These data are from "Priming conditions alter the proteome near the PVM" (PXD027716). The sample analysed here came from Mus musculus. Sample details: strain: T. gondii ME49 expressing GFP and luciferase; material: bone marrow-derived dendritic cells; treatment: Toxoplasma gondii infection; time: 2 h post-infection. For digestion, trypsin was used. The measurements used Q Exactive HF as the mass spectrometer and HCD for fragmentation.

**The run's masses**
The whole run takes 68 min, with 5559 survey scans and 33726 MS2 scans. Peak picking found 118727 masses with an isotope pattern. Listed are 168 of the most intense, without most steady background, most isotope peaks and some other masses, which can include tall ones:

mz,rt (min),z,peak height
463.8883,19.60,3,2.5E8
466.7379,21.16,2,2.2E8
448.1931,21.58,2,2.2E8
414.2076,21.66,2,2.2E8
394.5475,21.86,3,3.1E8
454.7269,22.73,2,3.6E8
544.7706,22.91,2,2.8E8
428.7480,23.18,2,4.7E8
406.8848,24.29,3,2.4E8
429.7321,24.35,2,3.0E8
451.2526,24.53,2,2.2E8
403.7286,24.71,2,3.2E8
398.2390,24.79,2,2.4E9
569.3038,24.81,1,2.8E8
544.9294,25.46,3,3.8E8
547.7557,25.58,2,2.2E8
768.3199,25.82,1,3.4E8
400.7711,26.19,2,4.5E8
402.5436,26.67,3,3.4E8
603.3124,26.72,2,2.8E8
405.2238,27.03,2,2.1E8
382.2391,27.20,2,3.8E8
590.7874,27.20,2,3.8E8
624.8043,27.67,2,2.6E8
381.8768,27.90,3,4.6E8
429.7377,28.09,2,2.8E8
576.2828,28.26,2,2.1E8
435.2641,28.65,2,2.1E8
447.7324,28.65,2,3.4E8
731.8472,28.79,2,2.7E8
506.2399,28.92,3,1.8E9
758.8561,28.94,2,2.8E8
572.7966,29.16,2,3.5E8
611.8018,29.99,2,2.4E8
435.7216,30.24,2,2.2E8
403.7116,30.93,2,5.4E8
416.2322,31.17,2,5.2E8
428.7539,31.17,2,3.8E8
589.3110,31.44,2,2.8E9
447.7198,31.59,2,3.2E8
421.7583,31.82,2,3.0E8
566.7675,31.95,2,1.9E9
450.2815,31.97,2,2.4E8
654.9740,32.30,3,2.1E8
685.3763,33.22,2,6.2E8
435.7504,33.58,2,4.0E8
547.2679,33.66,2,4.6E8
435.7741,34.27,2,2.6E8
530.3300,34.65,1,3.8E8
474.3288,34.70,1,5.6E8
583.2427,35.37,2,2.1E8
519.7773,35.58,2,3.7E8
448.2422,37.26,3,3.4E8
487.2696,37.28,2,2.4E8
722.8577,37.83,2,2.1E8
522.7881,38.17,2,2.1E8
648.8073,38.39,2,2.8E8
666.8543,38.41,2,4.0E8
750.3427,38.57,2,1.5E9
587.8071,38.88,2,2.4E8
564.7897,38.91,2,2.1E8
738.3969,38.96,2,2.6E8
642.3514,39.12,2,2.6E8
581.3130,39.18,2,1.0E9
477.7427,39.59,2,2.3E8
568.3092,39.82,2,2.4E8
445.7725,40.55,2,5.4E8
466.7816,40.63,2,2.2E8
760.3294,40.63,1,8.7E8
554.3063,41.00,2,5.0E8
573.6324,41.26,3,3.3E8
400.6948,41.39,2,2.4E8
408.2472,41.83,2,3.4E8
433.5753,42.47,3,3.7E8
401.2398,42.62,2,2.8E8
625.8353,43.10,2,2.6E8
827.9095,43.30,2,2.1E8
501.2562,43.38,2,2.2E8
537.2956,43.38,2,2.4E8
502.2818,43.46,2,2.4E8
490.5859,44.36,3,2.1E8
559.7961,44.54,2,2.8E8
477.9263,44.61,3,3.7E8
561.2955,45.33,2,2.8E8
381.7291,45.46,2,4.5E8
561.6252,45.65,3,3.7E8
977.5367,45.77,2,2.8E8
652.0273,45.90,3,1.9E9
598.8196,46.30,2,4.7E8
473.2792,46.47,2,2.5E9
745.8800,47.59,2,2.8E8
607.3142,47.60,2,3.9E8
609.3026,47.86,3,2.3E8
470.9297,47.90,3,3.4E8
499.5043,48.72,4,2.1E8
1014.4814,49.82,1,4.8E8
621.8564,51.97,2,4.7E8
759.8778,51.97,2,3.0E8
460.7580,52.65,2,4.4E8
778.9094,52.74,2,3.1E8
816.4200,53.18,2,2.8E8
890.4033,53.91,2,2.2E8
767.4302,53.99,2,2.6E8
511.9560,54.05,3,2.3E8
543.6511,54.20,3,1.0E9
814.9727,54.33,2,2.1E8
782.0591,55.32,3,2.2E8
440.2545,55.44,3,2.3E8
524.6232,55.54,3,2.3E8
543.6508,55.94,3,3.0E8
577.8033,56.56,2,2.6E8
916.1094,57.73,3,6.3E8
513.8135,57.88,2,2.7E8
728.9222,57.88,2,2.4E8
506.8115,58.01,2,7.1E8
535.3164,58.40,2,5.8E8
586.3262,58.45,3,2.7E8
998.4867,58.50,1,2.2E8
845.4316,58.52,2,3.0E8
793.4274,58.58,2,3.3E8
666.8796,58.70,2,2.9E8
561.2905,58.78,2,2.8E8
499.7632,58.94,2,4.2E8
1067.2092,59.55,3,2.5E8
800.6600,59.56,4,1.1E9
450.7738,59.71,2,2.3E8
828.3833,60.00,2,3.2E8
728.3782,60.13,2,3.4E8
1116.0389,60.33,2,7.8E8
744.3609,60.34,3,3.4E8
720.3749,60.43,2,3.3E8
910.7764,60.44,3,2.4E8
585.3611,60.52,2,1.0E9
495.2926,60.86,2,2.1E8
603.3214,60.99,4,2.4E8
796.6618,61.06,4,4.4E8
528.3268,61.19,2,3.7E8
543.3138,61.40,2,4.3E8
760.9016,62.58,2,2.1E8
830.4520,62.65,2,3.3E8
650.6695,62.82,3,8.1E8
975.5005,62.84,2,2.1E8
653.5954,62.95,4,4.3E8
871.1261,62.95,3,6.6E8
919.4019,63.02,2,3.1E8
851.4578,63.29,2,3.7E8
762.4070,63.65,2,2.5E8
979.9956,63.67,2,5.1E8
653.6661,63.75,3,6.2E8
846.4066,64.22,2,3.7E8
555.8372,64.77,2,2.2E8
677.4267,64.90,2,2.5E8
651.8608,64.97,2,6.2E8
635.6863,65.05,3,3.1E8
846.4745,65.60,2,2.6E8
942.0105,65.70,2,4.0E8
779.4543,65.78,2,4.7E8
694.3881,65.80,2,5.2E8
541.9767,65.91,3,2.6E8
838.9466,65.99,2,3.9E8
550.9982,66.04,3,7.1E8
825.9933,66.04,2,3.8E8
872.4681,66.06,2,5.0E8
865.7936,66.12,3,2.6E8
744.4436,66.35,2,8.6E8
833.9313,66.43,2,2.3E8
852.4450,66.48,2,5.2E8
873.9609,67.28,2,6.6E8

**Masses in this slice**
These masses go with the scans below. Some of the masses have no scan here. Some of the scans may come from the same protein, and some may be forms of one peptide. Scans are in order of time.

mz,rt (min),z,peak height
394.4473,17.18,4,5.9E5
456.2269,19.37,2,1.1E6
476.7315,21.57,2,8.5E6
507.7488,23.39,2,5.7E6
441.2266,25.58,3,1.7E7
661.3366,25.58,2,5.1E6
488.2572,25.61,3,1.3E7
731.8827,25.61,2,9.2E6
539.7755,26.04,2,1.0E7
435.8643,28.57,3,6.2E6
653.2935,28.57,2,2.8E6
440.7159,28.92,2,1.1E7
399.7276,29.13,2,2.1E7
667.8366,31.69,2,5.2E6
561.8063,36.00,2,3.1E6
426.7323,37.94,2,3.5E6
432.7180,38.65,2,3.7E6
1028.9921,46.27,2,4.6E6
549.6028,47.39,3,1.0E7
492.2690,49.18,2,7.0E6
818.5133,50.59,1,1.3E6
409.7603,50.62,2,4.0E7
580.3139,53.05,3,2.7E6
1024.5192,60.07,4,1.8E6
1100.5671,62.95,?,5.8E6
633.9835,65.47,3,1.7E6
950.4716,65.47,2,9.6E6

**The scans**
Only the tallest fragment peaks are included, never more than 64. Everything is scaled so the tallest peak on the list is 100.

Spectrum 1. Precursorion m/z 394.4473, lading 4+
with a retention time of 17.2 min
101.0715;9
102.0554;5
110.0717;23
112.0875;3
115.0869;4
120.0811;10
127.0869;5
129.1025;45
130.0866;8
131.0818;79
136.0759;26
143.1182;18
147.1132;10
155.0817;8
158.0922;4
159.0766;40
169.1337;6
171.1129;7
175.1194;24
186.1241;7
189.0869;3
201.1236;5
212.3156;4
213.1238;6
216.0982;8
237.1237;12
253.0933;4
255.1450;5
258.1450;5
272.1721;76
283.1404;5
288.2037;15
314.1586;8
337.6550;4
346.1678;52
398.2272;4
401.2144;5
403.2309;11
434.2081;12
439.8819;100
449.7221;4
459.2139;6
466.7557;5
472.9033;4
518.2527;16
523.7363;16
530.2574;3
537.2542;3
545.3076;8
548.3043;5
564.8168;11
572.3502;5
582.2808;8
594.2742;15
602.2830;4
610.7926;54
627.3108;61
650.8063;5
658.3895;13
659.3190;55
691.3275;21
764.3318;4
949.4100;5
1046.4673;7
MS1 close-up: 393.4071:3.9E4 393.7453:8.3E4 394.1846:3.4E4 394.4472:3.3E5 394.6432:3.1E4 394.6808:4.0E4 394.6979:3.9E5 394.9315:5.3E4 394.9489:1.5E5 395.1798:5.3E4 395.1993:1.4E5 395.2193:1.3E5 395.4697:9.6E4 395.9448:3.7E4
Top candidate: SAVPGQHRDPEEPR
Certainty: firm
Source protein: ATP-binding cassette sub-family C member 5 (Abcc5, Q9R1X5)
Fragment ions:
101.0715,immonium Q
102.0554,immonium E
110.0717,immonium H
112.0875,immonium R-NH3
127.0869,int. PG-CO
131.0818,a2
143.1182,int. AV-CO
155.0817,int. PG
158.0922,y1-NH3
159.0766,b2
171.1129,int. AV
175.1194,y1
255.1450,y2-NH3
258.1450,b3
272.1721,y2
283.1404,int. PGQ
314.1586,y5(2+)
401.2144,y3
439.8819,y11(3+)
449.7221,y7(2+)
472.9033,y12(3+)
518.2527,y8(2+)
530.2574,y4
537.2542,int. QHRD
582.2808,y9(2+)
602.2830,y10-NH3(2+)
610.7926,y10(2+)
627.3108,y5
650.8063,y11-NH3(2+)
659.3190,y11(2+)
691.3275,int. PGQHRD

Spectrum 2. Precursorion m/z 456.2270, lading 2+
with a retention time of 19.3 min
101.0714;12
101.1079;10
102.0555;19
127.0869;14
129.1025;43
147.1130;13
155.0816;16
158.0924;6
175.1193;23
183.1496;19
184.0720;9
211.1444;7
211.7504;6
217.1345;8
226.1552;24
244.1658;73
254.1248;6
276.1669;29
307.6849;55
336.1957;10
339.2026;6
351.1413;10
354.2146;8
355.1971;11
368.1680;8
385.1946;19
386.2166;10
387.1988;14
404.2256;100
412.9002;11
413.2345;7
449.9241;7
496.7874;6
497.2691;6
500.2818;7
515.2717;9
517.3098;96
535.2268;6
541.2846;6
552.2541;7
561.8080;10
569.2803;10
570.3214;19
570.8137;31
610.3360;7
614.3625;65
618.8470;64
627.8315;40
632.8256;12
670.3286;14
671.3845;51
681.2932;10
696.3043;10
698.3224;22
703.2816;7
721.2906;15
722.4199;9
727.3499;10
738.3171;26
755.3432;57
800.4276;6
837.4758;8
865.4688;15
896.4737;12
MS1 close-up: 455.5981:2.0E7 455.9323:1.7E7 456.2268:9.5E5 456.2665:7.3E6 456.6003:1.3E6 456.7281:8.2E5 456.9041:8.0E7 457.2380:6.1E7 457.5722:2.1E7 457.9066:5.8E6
Top candidate: [Gln->pyro-Glu]-QTTEPQPK
Certainty: good
Source protein: Neutrophil cytosol factor 2 (Ncf2, O70145)
Fragment ions:
101.0714,immonium Q
101.1079,immonium K
102.0555,immonium E
129.1025,y1-H2O
147.1130,y1
226.1552,y2-H2O
244.1658,y2
354.2146,y3-H2O
355.1971,y3-NH3
800.4276,y7

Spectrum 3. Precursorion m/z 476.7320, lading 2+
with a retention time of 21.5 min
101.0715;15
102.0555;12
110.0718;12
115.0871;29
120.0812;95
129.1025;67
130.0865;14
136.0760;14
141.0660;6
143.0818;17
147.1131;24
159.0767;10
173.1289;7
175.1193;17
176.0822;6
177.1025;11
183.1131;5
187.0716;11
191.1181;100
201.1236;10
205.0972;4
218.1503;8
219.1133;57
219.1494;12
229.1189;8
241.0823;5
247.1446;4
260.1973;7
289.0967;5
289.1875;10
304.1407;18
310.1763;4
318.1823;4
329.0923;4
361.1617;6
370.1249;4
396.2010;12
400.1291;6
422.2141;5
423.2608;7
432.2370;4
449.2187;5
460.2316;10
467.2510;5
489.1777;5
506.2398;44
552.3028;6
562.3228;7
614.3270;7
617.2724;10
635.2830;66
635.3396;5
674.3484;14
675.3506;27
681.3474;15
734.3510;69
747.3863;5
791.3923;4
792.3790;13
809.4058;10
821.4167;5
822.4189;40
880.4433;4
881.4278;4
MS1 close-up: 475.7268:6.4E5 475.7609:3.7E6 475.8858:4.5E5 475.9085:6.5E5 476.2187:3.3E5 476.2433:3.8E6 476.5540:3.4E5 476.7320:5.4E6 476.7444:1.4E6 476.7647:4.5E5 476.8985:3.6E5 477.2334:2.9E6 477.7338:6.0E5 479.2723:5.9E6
Top candidate: AFVEGC[Carbamidomethyl]AAK
Certainty: firm
Source protein: Neutrophil cytosol factor 2 (Ncf2, O70145)
Fragment ions:
102.0555,immonium E
115.0871,int. AA-CO
120.0812,immonium F
129.1025,y1-H2O
130.0865,y1-NH3
143.0818,int. AA
147.1131,y1
159.0767,int. EG-CO
187.0716,int. EG
191.1181,a2
201.1236,y2-NH3
218.1503,y2
219.1133,b2
219.1494,int. FV-CO
229.1189,int. VE
247.1446,int. FV
289.0967,int. GC[Carbamidomethyl]A
289.1875,y3
318.1823,b3
449.2187,y4
506.2398,y5
617.2724,y6-H2O
635.2830,y6
734.3510,y7
881.4278,y8

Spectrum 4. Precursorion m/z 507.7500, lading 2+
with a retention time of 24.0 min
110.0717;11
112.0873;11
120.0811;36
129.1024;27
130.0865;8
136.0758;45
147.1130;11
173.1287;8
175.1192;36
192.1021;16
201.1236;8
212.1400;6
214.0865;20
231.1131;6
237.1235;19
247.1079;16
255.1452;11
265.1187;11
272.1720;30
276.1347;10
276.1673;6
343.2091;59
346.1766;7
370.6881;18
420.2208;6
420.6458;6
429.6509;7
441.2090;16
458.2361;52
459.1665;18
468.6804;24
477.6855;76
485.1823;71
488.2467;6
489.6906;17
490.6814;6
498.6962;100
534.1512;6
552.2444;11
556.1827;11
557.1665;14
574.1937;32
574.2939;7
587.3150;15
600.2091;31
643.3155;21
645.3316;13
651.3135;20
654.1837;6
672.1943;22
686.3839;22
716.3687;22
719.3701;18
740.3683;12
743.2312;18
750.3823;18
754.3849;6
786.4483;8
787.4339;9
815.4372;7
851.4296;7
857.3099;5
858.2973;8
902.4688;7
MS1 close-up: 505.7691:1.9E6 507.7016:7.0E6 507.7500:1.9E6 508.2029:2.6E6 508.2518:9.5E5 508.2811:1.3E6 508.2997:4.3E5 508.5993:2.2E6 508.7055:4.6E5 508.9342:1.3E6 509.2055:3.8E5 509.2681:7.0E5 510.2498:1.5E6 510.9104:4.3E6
Top candidate: YTVVM[Oxidation]ETR
Certainty: firm
Source protein: Neutrophil cytosol factor 2 (Ncf2, O70145)
Fragment ions:
112.0873,immonium R-NH3
136.0758,immonium Y
175.1192,y1
237.1235,a2
247.1079,b2-H2O
265.1187,b2
276.1673,y2
346.1766,b3-H2O
488.2467,y4-CH4SO
552.2444,y4
587.3150,y5-CH4SO
651.3135,y5
686.3839,y6-CH4SO
750.3823,y6
787.4339,y7-CH4SO
851.4296,y7
Probably co-isolated: LSVAAQEAAR (2+, m/z 508.28): b2 201.1236, y5 574.2939, y6 645.3316, y7 716.3687, y8 815.4372, y9 902.4688

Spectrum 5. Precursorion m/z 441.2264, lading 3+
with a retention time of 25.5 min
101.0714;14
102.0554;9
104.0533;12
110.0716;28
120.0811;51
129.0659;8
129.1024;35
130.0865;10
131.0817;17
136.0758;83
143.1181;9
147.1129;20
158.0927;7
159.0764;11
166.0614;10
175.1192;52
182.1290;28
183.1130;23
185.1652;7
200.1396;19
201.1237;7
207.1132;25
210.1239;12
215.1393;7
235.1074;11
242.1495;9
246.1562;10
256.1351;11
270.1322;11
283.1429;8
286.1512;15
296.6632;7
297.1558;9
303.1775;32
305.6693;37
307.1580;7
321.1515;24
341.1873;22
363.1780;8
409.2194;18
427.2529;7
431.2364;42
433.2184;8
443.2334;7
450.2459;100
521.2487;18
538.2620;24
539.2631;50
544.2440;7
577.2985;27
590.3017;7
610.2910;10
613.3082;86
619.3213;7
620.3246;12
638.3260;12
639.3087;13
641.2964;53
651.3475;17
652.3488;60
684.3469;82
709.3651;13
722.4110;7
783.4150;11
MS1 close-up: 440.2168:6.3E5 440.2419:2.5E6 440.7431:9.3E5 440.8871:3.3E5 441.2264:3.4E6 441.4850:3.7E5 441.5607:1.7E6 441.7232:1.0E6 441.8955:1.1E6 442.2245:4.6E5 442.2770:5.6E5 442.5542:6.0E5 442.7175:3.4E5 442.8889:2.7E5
Top candidate: DKHSAVAYFQR
Certainty: firm
Source protein: Neutrophil cytosol factor 2 (Ncf2, O70145)
Fragment ions:
101.0714,immonium Q
110.0716,immonium H
120.0811,immonium F
131.0817,int. SA-CO
136.0758,immonium Y
158.0927,y1-NH3
159.0764,int. SA
175.1192,y1
207.1132,int. AY-CO
235.1074,int. AY
242.1495,int. AVA
270.1322,b5(2+)
286.1512,y2-NH3
303.1775,y2
307.1580,y4(2+)
363.1780,b3-H2O
433.2184,y3-NH3
450.2459,y3
521.2487,b5-H2O
539.2631,b5
613.3082,y4
638.3260,b6
684.3469,y5
709.3651,b7
783.4150,y6

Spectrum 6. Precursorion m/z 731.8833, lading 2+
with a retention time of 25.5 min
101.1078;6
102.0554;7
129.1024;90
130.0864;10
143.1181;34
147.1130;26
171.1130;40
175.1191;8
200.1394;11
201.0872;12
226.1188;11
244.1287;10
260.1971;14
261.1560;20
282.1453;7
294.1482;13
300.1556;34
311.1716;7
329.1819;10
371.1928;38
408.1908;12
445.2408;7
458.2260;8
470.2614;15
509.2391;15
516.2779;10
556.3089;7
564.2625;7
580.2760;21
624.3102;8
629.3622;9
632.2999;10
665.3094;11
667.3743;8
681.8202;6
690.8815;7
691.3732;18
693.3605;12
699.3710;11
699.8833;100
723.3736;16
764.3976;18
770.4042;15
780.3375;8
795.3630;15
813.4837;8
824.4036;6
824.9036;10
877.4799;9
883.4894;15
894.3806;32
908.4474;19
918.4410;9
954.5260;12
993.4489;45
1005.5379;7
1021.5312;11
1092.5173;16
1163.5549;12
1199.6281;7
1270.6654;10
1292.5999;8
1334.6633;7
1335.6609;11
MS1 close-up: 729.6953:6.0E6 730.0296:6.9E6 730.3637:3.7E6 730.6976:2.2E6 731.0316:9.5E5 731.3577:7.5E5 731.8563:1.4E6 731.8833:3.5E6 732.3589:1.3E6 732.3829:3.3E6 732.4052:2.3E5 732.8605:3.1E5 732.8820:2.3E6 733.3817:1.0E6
Top candidate: KAEEQLALATNM[Oxidation]K
Certainty: firm
Source protein: Neutrophil cytosol factor 2 (Ncf2, O70145)
Fragment ions:
101.1078,a1
102.0554,immonium E
129.1024,y1-H2O
130.0864,y1-NH3
147.1130,y1
200.1394,b2
294.1482,y2
311.1716,b3-H2O
329.1819,b3
371.1928,int. EQL
408.1908,y3
445.2408,y4-CH4SO
458.2260,b4
509.2391,y4
516.2779,y5-CH4SO
580.2760,y5
629.3622,y6-CH4SO
693.3605,y6
699.3710,b6
699.8833,precursor-CH4SO(2+)
723.3736,precursor-NH3(2+)
764.3976,y7
770.4042,b7
813.4837,y8-CH4SO
877.4799,y8
883.4894,b8
954.5260,b9
1005.5379,y9
1199.6281,y11-CH4SO
1270.6654,y12-CH4SO
1334.6633,y12
1335.6609,y12 M+1

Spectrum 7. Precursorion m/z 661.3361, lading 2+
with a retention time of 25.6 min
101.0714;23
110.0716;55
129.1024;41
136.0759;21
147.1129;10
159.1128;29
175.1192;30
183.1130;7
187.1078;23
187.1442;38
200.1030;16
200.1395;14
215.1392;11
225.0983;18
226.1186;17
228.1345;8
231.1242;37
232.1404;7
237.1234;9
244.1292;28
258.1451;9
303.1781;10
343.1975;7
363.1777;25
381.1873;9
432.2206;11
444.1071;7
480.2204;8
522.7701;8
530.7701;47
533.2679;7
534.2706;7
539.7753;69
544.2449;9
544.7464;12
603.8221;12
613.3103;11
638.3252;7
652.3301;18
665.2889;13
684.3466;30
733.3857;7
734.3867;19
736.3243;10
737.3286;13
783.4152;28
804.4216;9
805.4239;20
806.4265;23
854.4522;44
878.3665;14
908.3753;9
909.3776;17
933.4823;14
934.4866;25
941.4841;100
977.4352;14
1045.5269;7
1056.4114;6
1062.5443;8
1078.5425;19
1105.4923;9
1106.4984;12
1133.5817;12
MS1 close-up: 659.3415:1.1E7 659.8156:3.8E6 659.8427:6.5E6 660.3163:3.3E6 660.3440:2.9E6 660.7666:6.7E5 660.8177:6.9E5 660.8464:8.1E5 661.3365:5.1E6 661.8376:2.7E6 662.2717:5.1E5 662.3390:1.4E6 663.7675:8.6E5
Same neutral mass as scan 5, at another charge and at about the same time. Shared peaks include scan 5's b6, y1, y2, y4, y5 and y6.
Top candidate: DKHSAVAYFQR
Certainty: firm
Source protein: Neutrophil cytosol factor 2 (Ncf2, O70145)
Fragment ions:
101.0714,immonium Q
110.0716,immonium H
136.0759,immonium Y
175.1192,y1
225.0983,int. HS
226.1186,b2-H2O
244.1292,b2
258.1451,int. SAV
303.1781,y2
363.1777,b3-H2O
381.1873,b3
530.7701,y9-H2O(2+)
539.7753,y9(2+)
603.8221,y10(2+)
613.3103,y4
638.3252,b6
652.3301,precursor-H2O(2+)
684.3466,y5
783.4152,y6
854.4522,y7
941.4841,y8
1078.5425,y9

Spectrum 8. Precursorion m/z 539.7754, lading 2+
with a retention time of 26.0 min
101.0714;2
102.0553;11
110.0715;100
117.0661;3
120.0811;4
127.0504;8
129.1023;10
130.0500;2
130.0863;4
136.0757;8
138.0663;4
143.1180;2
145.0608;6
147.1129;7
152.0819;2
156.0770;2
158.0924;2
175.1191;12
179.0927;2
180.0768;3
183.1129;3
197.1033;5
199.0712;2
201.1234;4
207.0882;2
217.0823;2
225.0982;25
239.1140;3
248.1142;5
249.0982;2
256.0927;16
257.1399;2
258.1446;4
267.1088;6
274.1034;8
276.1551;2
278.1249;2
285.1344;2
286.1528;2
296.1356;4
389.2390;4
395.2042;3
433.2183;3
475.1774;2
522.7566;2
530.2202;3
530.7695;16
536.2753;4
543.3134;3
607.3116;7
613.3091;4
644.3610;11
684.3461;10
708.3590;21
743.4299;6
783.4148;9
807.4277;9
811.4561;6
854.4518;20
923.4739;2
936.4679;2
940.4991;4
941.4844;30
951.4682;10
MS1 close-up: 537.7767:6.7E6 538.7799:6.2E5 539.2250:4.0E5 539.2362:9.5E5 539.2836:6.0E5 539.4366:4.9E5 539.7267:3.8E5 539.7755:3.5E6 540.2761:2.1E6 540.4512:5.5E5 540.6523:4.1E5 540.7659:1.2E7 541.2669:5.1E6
Compared with scan 5, the neutral mass is about 243.12 Da lighter. Recurring here: that scan's y1, y4, y5 and y6. Shifted by that mass: scan 5's b5 to 296.1356 (b3 here), b6 to 395.2042 (b4 here).
Top candidate: HSAVAYFQR
Certainty: firm
Source protein: Neutrophil cytosol factor 2 (Ncf2, O70145)
Fragment ions:
101.0714,immonium Q
110.0715,immonium H
120.0811,immonium F
136.0757,immonium Y
158.0924,y1-NH3
175.1191,y1
197.1033,a2
207.0882,b2-H2O
225.0982,b2
258.1446,int. SAV
278.1249,b3-H2O
286.1528,y2-NH3
296.1356,b3
395.2042,b4
433.2183,y3-NH3
530.7695,precursor-H2O(2+)
613.3091,y4
684.3461,y5
783.4148,y6
854.4518,y7
923.4739,y8-H2O
941.4844,y8
Probably co-isolated: GSEVTAM[Oxidation]LEK (2+, m/z 540.77): b2 145.0608, y1 147.1129, b3 274.1034, y2 276.1551, y3 389.2390, y4 536.2753, y5 607.3116, y6 708.3590, y7 807.4277, y8 936.4679

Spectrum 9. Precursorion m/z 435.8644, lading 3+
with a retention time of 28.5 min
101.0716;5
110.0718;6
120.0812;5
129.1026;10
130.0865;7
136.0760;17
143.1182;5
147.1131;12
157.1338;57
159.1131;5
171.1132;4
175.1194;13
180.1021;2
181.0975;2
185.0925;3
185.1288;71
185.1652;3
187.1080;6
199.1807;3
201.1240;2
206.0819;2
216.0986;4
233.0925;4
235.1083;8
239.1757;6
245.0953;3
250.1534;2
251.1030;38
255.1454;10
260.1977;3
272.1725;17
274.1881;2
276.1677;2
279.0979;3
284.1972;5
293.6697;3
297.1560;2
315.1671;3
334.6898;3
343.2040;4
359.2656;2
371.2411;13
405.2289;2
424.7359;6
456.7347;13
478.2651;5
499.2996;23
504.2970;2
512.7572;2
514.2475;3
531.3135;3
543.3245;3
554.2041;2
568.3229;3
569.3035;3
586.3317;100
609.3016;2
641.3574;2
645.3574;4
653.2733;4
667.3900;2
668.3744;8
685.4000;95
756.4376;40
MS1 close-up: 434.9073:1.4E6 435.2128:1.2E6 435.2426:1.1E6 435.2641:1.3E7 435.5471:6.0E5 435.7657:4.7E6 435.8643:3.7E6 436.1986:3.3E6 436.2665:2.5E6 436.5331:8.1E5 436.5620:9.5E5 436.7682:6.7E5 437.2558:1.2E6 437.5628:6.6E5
Top candidate: DYDPM[Oxidation]HGDVIK
Certainty: firm
Source protein: Tyrosine-protein kinase Lyn (Lyn, P25911)
Fragment ions:
110.0718,immonium H
129.1026,y1-H2O
130.0865,y1-NH3
136.0760,immonium Y
147.1131,y1
251.1030,a2
260.1977,y2
279.0979,b2
334.6898,y6(2+)
359.2656,y3
424.7359,y8-CH4SO(2+)
456.7347,y8(2+)
514.2475,y9(2+)
531.3135,y5
668.3744,y6
Probably co-isolated: LAVSQVPR (2+, m/z 435.26): y1 175.1194, b2 185.1288, y2 272.1725, b3 284.1972, y3 371.2411, y4 499.2996, y5 586.3317, y6 685.4000, y7 756.4376

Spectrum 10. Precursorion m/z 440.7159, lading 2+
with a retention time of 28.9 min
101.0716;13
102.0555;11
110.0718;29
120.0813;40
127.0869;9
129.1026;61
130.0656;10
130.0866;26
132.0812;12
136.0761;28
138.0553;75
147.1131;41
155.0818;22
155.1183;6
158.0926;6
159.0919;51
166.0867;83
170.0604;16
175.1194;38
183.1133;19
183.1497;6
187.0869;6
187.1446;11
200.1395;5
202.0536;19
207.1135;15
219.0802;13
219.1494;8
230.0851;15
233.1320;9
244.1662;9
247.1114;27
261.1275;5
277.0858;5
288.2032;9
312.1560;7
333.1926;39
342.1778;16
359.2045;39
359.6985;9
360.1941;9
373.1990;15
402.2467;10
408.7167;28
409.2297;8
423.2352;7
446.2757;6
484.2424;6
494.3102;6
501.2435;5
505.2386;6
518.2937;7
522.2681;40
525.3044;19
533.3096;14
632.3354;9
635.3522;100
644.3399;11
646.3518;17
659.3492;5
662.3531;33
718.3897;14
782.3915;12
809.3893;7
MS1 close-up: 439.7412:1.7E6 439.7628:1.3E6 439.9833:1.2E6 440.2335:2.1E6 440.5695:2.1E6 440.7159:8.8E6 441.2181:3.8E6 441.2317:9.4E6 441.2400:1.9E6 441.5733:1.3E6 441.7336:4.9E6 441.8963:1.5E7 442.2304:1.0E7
Top candidate: AM[Oxidation]ESIWK
Certainty: firm
Source protein: Neutrophil cytosol factor 2 (Ncf2, O70145)
Fragment ions:
102.0555,immonium E
129.1026,y1-H2O
130.0866,y1-NH3
147.1131,y1
155.0818,b2-CH4SO
159.0919,immonium W
219.0802,b2
333.1926,y2
408.7167,precursor-CH4SO(2+)
446.2757,y3
484.2424,b5-CH4SO
533.3096,y4
644.3399,y5-H2O
662.3531,y5
809.3893,y6

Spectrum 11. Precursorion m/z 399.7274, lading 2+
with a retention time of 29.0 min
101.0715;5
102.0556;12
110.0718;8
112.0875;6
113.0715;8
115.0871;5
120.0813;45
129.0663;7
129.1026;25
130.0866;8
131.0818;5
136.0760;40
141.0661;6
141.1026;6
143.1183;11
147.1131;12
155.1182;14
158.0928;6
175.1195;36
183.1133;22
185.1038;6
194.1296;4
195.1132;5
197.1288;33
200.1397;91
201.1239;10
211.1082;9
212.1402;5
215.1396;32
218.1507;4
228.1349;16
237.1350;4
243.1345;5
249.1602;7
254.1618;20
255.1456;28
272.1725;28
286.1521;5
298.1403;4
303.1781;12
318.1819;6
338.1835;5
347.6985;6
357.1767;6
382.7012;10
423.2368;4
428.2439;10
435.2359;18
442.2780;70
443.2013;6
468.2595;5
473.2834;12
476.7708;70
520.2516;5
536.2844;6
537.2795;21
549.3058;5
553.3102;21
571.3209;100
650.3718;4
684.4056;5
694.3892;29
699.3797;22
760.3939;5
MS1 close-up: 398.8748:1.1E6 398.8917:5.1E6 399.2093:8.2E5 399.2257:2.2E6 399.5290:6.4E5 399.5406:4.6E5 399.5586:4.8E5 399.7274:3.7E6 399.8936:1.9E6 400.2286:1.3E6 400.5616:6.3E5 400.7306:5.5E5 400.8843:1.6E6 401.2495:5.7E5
Top candidate: NLEGIPR
Certainty: firm
Source protein: Neutrophil cytosol factor 2 (Ncf2, O70145)
Fragment ions:
102.0556,immonium E
112.0875,immonium R-NH3
158.0928,y1-NH3
175.1195,y1
200.1397,a2
211.1082,b2-NH3
228.1349,b2
254.1618,y2-H2O
255.1456,y2-NH3
272.1725,y2
357.1767,b3
442.2780,y4
553.3102,y5-H2O
571.3209,y5
684.4056,y6

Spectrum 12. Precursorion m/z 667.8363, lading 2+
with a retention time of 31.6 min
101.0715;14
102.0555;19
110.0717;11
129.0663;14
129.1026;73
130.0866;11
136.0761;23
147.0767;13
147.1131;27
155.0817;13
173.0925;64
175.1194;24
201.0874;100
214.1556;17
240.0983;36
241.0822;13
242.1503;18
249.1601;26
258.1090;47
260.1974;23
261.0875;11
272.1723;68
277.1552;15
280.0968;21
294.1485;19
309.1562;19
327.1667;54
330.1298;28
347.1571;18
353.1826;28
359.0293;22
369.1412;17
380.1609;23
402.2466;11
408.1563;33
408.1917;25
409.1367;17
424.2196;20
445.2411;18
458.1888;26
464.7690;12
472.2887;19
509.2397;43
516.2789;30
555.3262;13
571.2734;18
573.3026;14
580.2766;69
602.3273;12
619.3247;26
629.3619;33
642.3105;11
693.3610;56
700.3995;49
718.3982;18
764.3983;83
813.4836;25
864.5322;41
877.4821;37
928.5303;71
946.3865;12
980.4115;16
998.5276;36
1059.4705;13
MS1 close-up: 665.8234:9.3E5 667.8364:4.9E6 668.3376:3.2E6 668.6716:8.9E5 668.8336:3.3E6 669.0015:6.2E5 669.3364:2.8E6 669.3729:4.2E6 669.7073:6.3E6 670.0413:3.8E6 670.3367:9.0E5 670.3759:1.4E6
Compared with scan 6, the neutral mass is about 128.09 Da lighter. The peaks in common include that scan's y1, y2, y3, y4, y5, y6, y7 and y8. Shifted by that mass: that scan's b3 to 201.0874 (b2 here), b4 to 330.1298 (b3 here), b6 to 571.2734 (b5 here), b7 to 642.3105 (b6 here).
Top candidate: AEEQLALATNM[Oxidation]K
Certainty: firm
Source protein: Neutrophil cytosol factor 2 (Ncf2, O70145)
Fragment ions:
101.0715,immonium Q
102.0555,immonium E
129.1026,y1-H2O
130.0866,y1-NH3
147.1131,y1
173.0925,a2
201.0874,b2
294.1485,y2
330.1298,b3
408.1917,y3
445.2411,y4-CH4SO
458.1888,b4
509.2397,y4
516.2789,y5-CH4SO
571.2734,b5
580.2766,y5
629.3619,y6-CH4SO
642.3105,b6
693.3610,y6
700.3995,y7-CH4SO
764.3983,y7
813.4836,y8-CH4SO
877.4821,y8

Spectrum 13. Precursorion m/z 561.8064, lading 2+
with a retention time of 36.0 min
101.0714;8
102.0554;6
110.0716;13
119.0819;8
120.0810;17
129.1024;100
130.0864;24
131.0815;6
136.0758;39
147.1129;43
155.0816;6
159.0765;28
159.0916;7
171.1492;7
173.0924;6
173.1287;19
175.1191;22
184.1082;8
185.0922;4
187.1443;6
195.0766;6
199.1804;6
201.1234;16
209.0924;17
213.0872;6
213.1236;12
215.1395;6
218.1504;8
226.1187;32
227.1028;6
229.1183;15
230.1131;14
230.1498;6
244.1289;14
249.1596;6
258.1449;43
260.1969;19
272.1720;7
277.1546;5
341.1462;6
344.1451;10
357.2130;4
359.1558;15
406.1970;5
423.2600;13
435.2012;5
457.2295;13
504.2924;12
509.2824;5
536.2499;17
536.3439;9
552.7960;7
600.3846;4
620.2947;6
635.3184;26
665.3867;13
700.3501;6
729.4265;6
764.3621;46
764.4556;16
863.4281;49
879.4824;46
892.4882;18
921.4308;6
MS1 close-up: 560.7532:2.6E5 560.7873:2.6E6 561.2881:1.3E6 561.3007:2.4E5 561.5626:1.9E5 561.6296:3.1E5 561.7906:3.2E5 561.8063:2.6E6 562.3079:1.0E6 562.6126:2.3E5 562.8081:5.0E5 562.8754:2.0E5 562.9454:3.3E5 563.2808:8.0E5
Top candidate: DKDVELYLK
Certainty: firm
Source protein: TBC1 domain family member 13 (Tbc1d13, Q8R3D1)
Fragment ions:
102.0554,immonium E
129.1024,y1-H2O
130.0864,y1-NH3
136.0758,immonium Y
147.1129,y1
226.1187,b2-H2O
227.1028,b2-NH3
244.1289,b2
260.1969,y2
341.1462,b3-H2O
344.1451,int. DVE
359.1558,b3
406.1970,int. ELY
423.2600,y3
457.2295,int. DVEL
504.2924,y8(2+)
536.3439,y4
552.7960,precursor-H2O(2+)
665.3867,y5
700.3501,b6
764.4556,y6
879.4824,y7
Probably co-isolated: TGVVEVTMER (2+, m/z 560.79): b2 159.0765, y1 175.1191, b3 258.1449, b4 357.2130, y3 435.2012, y4 536.2499, y5 635.3184, y6 764.3621, y7 863.4281

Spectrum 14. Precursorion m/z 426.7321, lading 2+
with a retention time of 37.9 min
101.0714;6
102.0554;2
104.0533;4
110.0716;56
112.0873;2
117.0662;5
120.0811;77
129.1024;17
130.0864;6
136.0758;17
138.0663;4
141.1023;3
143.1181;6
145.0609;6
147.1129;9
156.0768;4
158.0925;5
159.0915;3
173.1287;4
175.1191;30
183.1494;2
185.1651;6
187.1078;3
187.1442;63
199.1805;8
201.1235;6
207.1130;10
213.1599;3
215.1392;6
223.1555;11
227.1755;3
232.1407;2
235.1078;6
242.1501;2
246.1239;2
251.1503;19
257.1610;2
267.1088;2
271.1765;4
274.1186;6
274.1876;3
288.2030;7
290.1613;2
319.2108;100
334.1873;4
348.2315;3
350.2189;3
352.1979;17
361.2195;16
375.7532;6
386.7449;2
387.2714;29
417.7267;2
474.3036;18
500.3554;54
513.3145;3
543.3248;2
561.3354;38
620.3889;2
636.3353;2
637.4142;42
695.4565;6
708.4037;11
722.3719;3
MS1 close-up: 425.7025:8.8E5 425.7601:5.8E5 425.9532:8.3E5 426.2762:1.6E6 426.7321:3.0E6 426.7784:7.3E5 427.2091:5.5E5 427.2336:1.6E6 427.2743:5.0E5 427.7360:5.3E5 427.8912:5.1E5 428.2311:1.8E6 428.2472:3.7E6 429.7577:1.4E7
Top candidate: GSFSLSVR
Certainty: firm
Source protein: Tyrosine-protein kinase Lyn (Lyn, P25911) (or a close relative)
Fragment ions:
112.0873,immonium R-NH3
117.0662,a2
120.0811,immonium F
145.0609,b2
158.0925,y1-NH3
175.1191,y1
257.1610,y2-NH3
274.1186,b3-H2O
274.1876,y2
361.2195,y3
417.7267,precursor-H2O(2+)
474.3036,y4
543.3248,y5-H2O
561.3354,y5
708.4037,y6

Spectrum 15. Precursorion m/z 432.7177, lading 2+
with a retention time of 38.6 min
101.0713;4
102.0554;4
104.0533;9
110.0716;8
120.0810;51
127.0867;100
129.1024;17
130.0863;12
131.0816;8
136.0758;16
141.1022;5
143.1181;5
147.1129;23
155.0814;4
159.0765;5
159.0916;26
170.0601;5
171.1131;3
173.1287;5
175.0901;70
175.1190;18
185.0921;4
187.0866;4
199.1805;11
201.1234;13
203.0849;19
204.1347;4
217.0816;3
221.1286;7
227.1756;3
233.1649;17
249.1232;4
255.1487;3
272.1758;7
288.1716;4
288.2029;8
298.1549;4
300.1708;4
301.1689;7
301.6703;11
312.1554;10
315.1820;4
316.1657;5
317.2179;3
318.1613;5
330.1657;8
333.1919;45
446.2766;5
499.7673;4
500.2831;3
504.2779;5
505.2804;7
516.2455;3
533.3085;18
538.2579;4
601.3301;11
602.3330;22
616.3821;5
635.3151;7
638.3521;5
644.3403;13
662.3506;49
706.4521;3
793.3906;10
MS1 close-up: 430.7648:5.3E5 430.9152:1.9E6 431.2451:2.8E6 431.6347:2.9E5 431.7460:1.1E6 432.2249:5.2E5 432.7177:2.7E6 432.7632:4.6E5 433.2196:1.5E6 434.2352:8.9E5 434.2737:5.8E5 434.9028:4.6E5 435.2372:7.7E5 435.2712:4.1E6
Against scan 10, the neutral mass is about 16.00 Da lighter. The peaks in common include that scan's y1, y2, y3, y4 and y5. Shifted by that mass: scan 10's b2 to 203.0849, y6 to 793.3906.
Top candidate: AMESIWK
Certainty: firm
Source protein: Neutrophil cytosol factor 2 (Ncf2, O70145)
Fragment ions:
102.0554,immonium E
104.0533,immonium M
129.1024,y1-H2O
130.0863,y1-NH3
147.1129,y1
159.0916,immonium W
175.0901,a2
203.0849,b2
312.1554,int. ESI-H2O
315.1820,y2-H2O
316.1657,y2-NH3
330.1657,int. ESI
333.1919,y2
446.2766,y3
516.2455,int. ESIW
533.3085,y4
644.3403,y5-H2O
662.3506,y5
793.3906,y6

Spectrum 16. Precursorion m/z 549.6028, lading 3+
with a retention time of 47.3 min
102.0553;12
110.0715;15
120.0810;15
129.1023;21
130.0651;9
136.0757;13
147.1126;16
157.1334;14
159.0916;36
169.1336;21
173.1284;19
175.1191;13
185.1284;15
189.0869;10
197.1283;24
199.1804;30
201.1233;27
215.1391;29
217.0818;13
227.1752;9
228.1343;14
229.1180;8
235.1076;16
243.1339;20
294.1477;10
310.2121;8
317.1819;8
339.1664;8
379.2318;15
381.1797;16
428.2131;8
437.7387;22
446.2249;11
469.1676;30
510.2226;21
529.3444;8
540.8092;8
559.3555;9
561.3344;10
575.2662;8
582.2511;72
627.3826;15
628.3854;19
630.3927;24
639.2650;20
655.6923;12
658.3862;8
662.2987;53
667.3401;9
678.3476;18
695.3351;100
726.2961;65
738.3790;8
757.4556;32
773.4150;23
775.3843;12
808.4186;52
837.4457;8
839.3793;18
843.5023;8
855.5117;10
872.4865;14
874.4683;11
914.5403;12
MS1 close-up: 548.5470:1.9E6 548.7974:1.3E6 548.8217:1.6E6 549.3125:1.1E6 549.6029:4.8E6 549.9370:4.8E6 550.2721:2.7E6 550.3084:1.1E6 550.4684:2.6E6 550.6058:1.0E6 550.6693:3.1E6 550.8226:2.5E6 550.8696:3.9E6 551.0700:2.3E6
Top candidate: DSHELLLLSEESM[Oxidation]K
Certainty: firm
Source protein: Neutrophil cytosol factor 2 (Ncf2, O70145)
Fragment ions:
102.0553,immonium E
110.0715,immonium H
129.1023,y1-H2O
147.1126,y1
294.1477,y2
317.1819,y3-CH4SO
339.1664,b6-H2O(2+)
381.1797,y3
446.2249,y4-CH4SO
469.1676,b4
510.2226,y4
575.2662,y5-CH4SO
582.2511,b5
639.2650,y5
662.2987,y6-CH4SO
667.3401,a6
695.3351,b6
726.2961,y6
775.3843,y7-CH4SO
808.4186,b7
839.3793,y7
Probably co-isolated: ALANVATVLAR (2+, m/z 549.83): y1 175.1191, b2 185.1284, y5 559.3555, y6 630.3927, y8 843.5023, y9 914.5403

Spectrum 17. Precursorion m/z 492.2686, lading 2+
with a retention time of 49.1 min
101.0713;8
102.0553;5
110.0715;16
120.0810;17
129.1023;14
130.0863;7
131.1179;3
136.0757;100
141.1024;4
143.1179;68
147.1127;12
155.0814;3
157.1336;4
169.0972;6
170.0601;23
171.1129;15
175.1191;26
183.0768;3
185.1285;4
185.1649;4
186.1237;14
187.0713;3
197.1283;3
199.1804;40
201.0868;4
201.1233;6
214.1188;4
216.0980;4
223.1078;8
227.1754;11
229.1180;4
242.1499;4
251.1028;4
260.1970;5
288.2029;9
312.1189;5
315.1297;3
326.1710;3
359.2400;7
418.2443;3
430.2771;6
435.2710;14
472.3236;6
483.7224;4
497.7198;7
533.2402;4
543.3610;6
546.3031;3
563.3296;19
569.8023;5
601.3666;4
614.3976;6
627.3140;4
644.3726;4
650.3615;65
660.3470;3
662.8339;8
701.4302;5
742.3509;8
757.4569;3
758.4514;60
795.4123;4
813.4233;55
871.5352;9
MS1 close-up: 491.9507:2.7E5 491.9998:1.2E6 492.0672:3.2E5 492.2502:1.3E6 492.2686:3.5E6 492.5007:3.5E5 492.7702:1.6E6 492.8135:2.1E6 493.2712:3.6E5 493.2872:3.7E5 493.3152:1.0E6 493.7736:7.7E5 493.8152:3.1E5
Top candidate: GLYSQFLR
Certainty: firm
Source protein: TBC1 domain family member 13 (Tbc1d13, Q8R3D1)
Fragment ions:
101.0713,immonium Q
120.0810,immonium F
136.0757,immonium Y
143.1179,a2
171.1129,b2
175.1191,y1
216.0980,int. SQ
223.1078,int. YS-CO
251.1028,int. YS
288.2029,y2
418.2443,y3-NH3
435.2710,y3
546.3031,y4-NH3
563.3296,y4
650.3615,y5
795.4123,y6-H2O
813.4233,y6
Probably co-isolated: LLGSALALAR (2+, m/z 492.81): b2 227.1754, y3 359.2400, y4 430.2771, y5 543.3610, y6 614.3976, y7 701.4302, y8 758.4514, y9 871.5352

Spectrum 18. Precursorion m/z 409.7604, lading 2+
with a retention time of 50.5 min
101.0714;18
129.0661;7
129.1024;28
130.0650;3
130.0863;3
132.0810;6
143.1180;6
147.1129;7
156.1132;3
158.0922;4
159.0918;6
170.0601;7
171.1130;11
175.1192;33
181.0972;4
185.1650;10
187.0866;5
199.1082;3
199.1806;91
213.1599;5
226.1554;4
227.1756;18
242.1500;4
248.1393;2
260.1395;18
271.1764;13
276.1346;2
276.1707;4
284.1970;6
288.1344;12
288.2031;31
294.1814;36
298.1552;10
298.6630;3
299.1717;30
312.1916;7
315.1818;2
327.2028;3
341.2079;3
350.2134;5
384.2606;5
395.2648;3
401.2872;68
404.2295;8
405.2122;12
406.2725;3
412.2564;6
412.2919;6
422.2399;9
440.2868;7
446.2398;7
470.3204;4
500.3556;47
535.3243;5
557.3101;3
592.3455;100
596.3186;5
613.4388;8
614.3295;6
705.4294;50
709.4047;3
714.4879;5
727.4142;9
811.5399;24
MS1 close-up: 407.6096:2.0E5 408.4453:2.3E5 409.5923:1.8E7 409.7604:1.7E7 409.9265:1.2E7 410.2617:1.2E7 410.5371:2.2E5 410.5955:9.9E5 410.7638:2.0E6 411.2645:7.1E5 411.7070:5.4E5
Top candidate: ILGLQFK
Certainty: firm
Source protein: Neutrophil cytosol factor 2 (Ncf2, O70145)
Fragment ions:
101.0714,immonium Q
129.1024,y1-H2O
130.0863,y1-NH3
147.1129,y1
199.1806,a2
227.1756,b2
276.1707,y2-H2O
284.1970,b3
294.1814,y2
299.1717,int. GLQ
404.2295,y3-H2O
405.2122,y3-NH3
412.2564,int. LGLQ
422.2399,y3
446.2398,int. GLQF
535.3243,y4
592.3455,y5
705.4294,y6
Probably co-isolated: TWKPTLVILR (3+, m/z 409.59): y1 175.1192, b2 288.1344, y2 288.2031, y3 401.2872, y4 500.3556, y5 613.4388, b5 614.3295, y6 714.4879, b6 727.4142, y7 811.5399

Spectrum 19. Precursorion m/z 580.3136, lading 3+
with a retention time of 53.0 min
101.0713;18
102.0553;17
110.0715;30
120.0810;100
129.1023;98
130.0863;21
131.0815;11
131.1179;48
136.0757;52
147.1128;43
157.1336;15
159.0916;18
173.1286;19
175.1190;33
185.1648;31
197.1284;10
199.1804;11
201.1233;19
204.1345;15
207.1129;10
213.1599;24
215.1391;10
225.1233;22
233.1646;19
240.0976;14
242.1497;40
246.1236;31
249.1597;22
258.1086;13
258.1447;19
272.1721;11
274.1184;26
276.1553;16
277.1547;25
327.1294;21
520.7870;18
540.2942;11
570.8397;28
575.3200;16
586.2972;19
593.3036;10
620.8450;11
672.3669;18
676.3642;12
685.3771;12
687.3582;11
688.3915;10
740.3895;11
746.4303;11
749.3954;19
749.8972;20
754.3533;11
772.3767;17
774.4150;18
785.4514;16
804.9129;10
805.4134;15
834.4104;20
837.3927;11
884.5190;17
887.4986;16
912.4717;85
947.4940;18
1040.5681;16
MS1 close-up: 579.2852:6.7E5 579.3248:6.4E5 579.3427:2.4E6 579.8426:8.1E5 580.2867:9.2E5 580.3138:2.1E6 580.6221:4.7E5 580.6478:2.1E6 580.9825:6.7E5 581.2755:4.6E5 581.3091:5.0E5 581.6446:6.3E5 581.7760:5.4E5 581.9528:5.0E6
Top candidate: LQEQSIKPQFFAFR
Certainty: firm
Source protein: TBC1 domain family member 13 (Tbc1d13, Q8R3D1)
Fragment ions:
101.0713,immonium Q
102.0553,immonium E
120.0810,immonium F
175.1190,y1
225.1233,b2-NH3
242.1497,b2
520.7870,y8(2+)
540.2942,y4
620.8450,y10(2+)
676.3642,y11-NH3(2+)
687.3582,y5
740.3895,y12-H2O(2+)
749.3954,y12(2+)
749.8972,y12(2+) M+1
804.9129,y13-NH3(2+)
805.4134,y13-NH3(2+) M+1
912.4717,y7
1040.5681,y8

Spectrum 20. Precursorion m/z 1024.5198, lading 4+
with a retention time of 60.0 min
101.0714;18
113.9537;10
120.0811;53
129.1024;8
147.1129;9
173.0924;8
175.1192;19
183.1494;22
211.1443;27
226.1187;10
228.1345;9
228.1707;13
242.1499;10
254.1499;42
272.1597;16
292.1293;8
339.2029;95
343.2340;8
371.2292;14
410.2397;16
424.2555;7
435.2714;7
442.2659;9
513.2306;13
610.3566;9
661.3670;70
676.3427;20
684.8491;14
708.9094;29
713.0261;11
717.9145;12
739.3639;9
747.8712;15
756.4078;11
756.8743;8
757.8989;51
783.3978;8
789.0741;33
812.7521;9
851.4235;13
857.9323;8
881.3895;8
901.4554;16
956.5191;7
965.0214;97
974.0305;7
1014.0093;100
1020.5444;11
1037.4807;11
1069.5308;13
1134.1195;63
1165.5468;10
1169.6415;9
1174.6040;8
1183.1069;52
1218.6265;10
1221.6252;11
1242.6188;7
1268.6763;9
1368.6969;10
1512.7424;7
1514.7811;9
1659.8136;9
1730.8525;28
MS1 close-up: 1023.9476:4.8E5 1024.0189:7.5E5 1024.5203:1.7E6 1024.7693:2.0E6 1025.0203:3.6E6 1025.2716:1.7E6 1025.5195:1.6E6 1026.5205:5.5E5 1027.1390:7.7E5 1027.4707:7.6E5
Top candidate: ATVVASVVHQDNFSGFAPLQPQSAEPPPRPKT[Phospho]PEIFR
Certainty: fair
Source protein: Neutrophil cytosol factor 2 (Ncf2, O70145), if the peptide is right
Fragment ions:
101.0714,immonium Q
120.0811,immonium F
173.0924,b2
175.1192,y1
183.1494,int. PL-CO
211.1443,int. PL
226.1187,int. QP
242.1499,int. LQ
254.1499,b3-H2O
272.1597,b3
292.1293,int. FSG
339.2029,int. PLQ
343.2340,a4
371.2292,b4
410.2397,int. APLQ
424.2555,b5-H2O
435.2714,y3
442.2659,b5
513.2306,int. PQSAE
610.3566,b7-H2O
661.3670,y5
676.3427,y17(3+)
684.8491,b13(2+)
708.9094,y12-H3PO4(2+)
747.8712,b15-H2O(2+)
756.8743,b15(2+)
757.8989,y12(2+)
789.0741,y20(3+)
812.7521,y21(3+)
857.9323,y14(2+)
901.4554,y15(2+)
965.0214,y17-H3PO4(2+)
1014.0093,y17(2+)
1069.5308,y18-NH3(2+)
1134.1195,y20-H3PO4(2+)
1169.6415,y21-H3PO4(2+)
1174.6040,y20-NH3(2+)
1183.1069,y20(2+)
1218.6265,y21(2+)
1221.6252,b12
1368.6969,b13
1512.7424,b15
1514.7811,y12
1659.8136,b16
1730.8525,b17

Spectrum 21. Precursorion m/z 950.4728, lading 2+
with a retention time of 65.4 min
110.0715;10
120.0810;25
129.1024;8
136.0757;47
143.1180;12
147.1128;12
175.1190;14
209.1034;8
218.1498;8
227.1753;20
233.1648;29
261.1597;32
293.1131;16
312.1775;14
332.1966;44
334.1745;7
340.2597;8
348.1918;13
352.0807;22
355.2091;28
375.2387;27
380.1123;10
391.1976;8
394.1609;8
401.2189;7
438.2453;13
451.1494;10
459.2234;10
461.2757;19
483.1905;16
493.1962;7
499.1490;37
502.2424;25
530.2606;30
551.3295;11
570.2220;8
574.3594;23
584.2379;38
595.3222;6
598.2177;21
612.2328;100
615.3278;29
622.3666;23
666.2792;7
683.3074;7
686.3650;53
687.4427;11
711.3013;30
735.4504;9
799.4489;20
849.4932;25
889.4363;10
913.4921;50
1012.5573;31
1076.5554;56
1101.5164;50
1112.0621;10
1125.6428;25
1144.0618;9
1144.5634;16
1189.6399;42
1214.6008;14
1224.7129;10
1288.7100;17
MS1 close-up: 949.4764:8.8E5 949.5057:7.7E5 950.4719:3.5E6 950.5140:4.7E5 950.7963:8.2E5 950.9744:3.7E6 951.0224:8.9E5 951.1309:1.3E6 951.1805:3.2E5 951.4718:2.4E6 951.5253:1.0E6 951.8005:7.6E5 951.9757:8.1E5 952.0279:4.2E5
Top candidate: LFAC[Trioxidation]EVLYNIALM[Oxidation]HAK
Certainty: good
Source protein: Neutrophil cytosol factor 2 (Ncf2, O70145)
Fragment ions:
110.0715,immonium H
120.0810,immonium F
129.1024,y1-H2O
136.0757,immonium Y
147.1128,y1
209.1034,int. HA
218.1498,y2
233.1648,a2
261.1597,b2
332.1966,b3
352.0807,int. AC[Trioxidation]E
355.2091,y3
380.1123,int. C[Trioxidation]EV
391.1976,int. LYN
438.2453,y4-CH4SO
451.1494,int. AC[Trioxidation]EV
483.1905,b4
493.1962,int. C[Trioxidation]EVL
499.1490,int. FAC[Trioxidation]E
502.2424,y4
551.3295,y5-CH4SO
584.2379,a5
595.3222,y10(2+)
612.2328,b5
615.3278,y5
622.3666,y6-CH4SO
683.3074,a6
686.3650,y6
711.3013,b6
735.4504,y7-CH4SO
799.4489,y7
849.4932,y8-CH4SO
913.4921,y8
1012.5573,y9-CH4SO
1076.5554,y9
1125.6428,y10-CH4SO
1189.6399,y10
1224.7129,y11-CH4SO
1288.7100,y11

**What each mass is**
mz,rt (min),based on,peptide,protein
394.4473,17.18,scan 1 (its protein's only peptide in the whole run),SAVPGQHRDPEEPR,Abcc5 (rests on one peptide)
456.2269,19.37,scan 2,[Gln->pyro-Glu]-QTTEPQPK,Ncf2
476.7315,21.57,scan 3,AFVEGC[Carbamidomethyl]AAK,Ncf2
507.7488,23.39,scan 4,YTVVM[Oxidation]ETR,Ncf2
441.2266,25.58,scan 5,DKHSAVAYFQR,Ncf2
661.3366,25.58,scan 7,DKHSAVAYFQR,Ncf2
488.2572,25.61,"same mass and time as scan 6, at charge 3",KAEEQLALATNM[Oxidation]K,Ncf2
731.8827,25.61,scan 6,KAEEQLALATNM[Oxidation]K,Ncf2
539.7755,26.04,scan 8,HSAVAYFQR,Ncf2
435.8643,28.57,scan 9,DYDPM[Oxidation]HGDVIK,Lyn
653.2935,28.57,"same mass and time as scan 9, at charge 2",DYDPM[Oxidation]HGDVIK,Lyn
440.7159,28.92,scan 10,AM[Oxidation]ESIWK,Ncf2
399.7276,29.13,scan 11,NLEGIPR,Ncf2
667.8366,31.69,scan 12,AEEQLALATNM[Oxidation]K,Ncf2
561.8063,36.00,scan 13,DKDVELYLK,Tbc1d13
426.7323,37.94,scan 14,GSFSLSVR,Lyn (or a close relative)
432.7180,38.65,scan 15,AMESIWK,Ncf2
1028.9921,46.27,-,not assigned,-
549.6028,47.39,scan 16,DSHELLLLSEESM[Oxidation]K,Ncf2
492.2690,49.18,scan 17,GLYSQFLR,Tbc1d13
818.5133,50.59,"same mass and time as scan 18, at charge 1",ILGLQFK,Ncf2
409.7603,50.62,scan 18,ILGLQFK,Ncf2
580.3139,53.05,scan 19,LQEQSIKPQFFAFR,Tbc1d13
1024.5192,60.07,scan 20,ATVVASVVHQDNFSGFAPLQPQSAEPPPRPKT[Phospho]PEIFR (uncertain),"Ncf2, if the peptide is right"
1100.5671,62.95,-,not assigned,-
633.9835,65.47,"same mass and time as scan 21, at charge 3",LFAC[Trioxidation]EVLYNIALM[Oxidation]HAK,Ncf2
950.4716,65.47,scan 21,LFAC[Trioxidation]EVLYNIALM[Oxidation]HAK,Ncf2

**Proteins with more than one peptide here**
- Scans 2, 3, 4, 5, 6, 7, 8, 10, 11, 12, 15, 16, 18 and 21: 12 peptides of Neutrophil cytosol factor 2 (Ncf2, O70145). These scans cover residues 67-77, 111-133, 139-151, 162-168, 359-366, 397-410, 449-456 and 508-523 of its 525 residues. Scan 20 may belong here too.
- Scans 9 and 14: 2 peptides of Tyrosine-protein kinase Lyn (Lyn, P25911). These scans cover residues 163-181 of its 512 residues. 1 of the peptides could also come from a close relative.
- Scans 13, 17 and 19: 3 peptides of TBC1 domain family member 13 (Tbc1d13, Q8R3D1). These scans cover residues 68-75 and 297-319 of its 400 residues.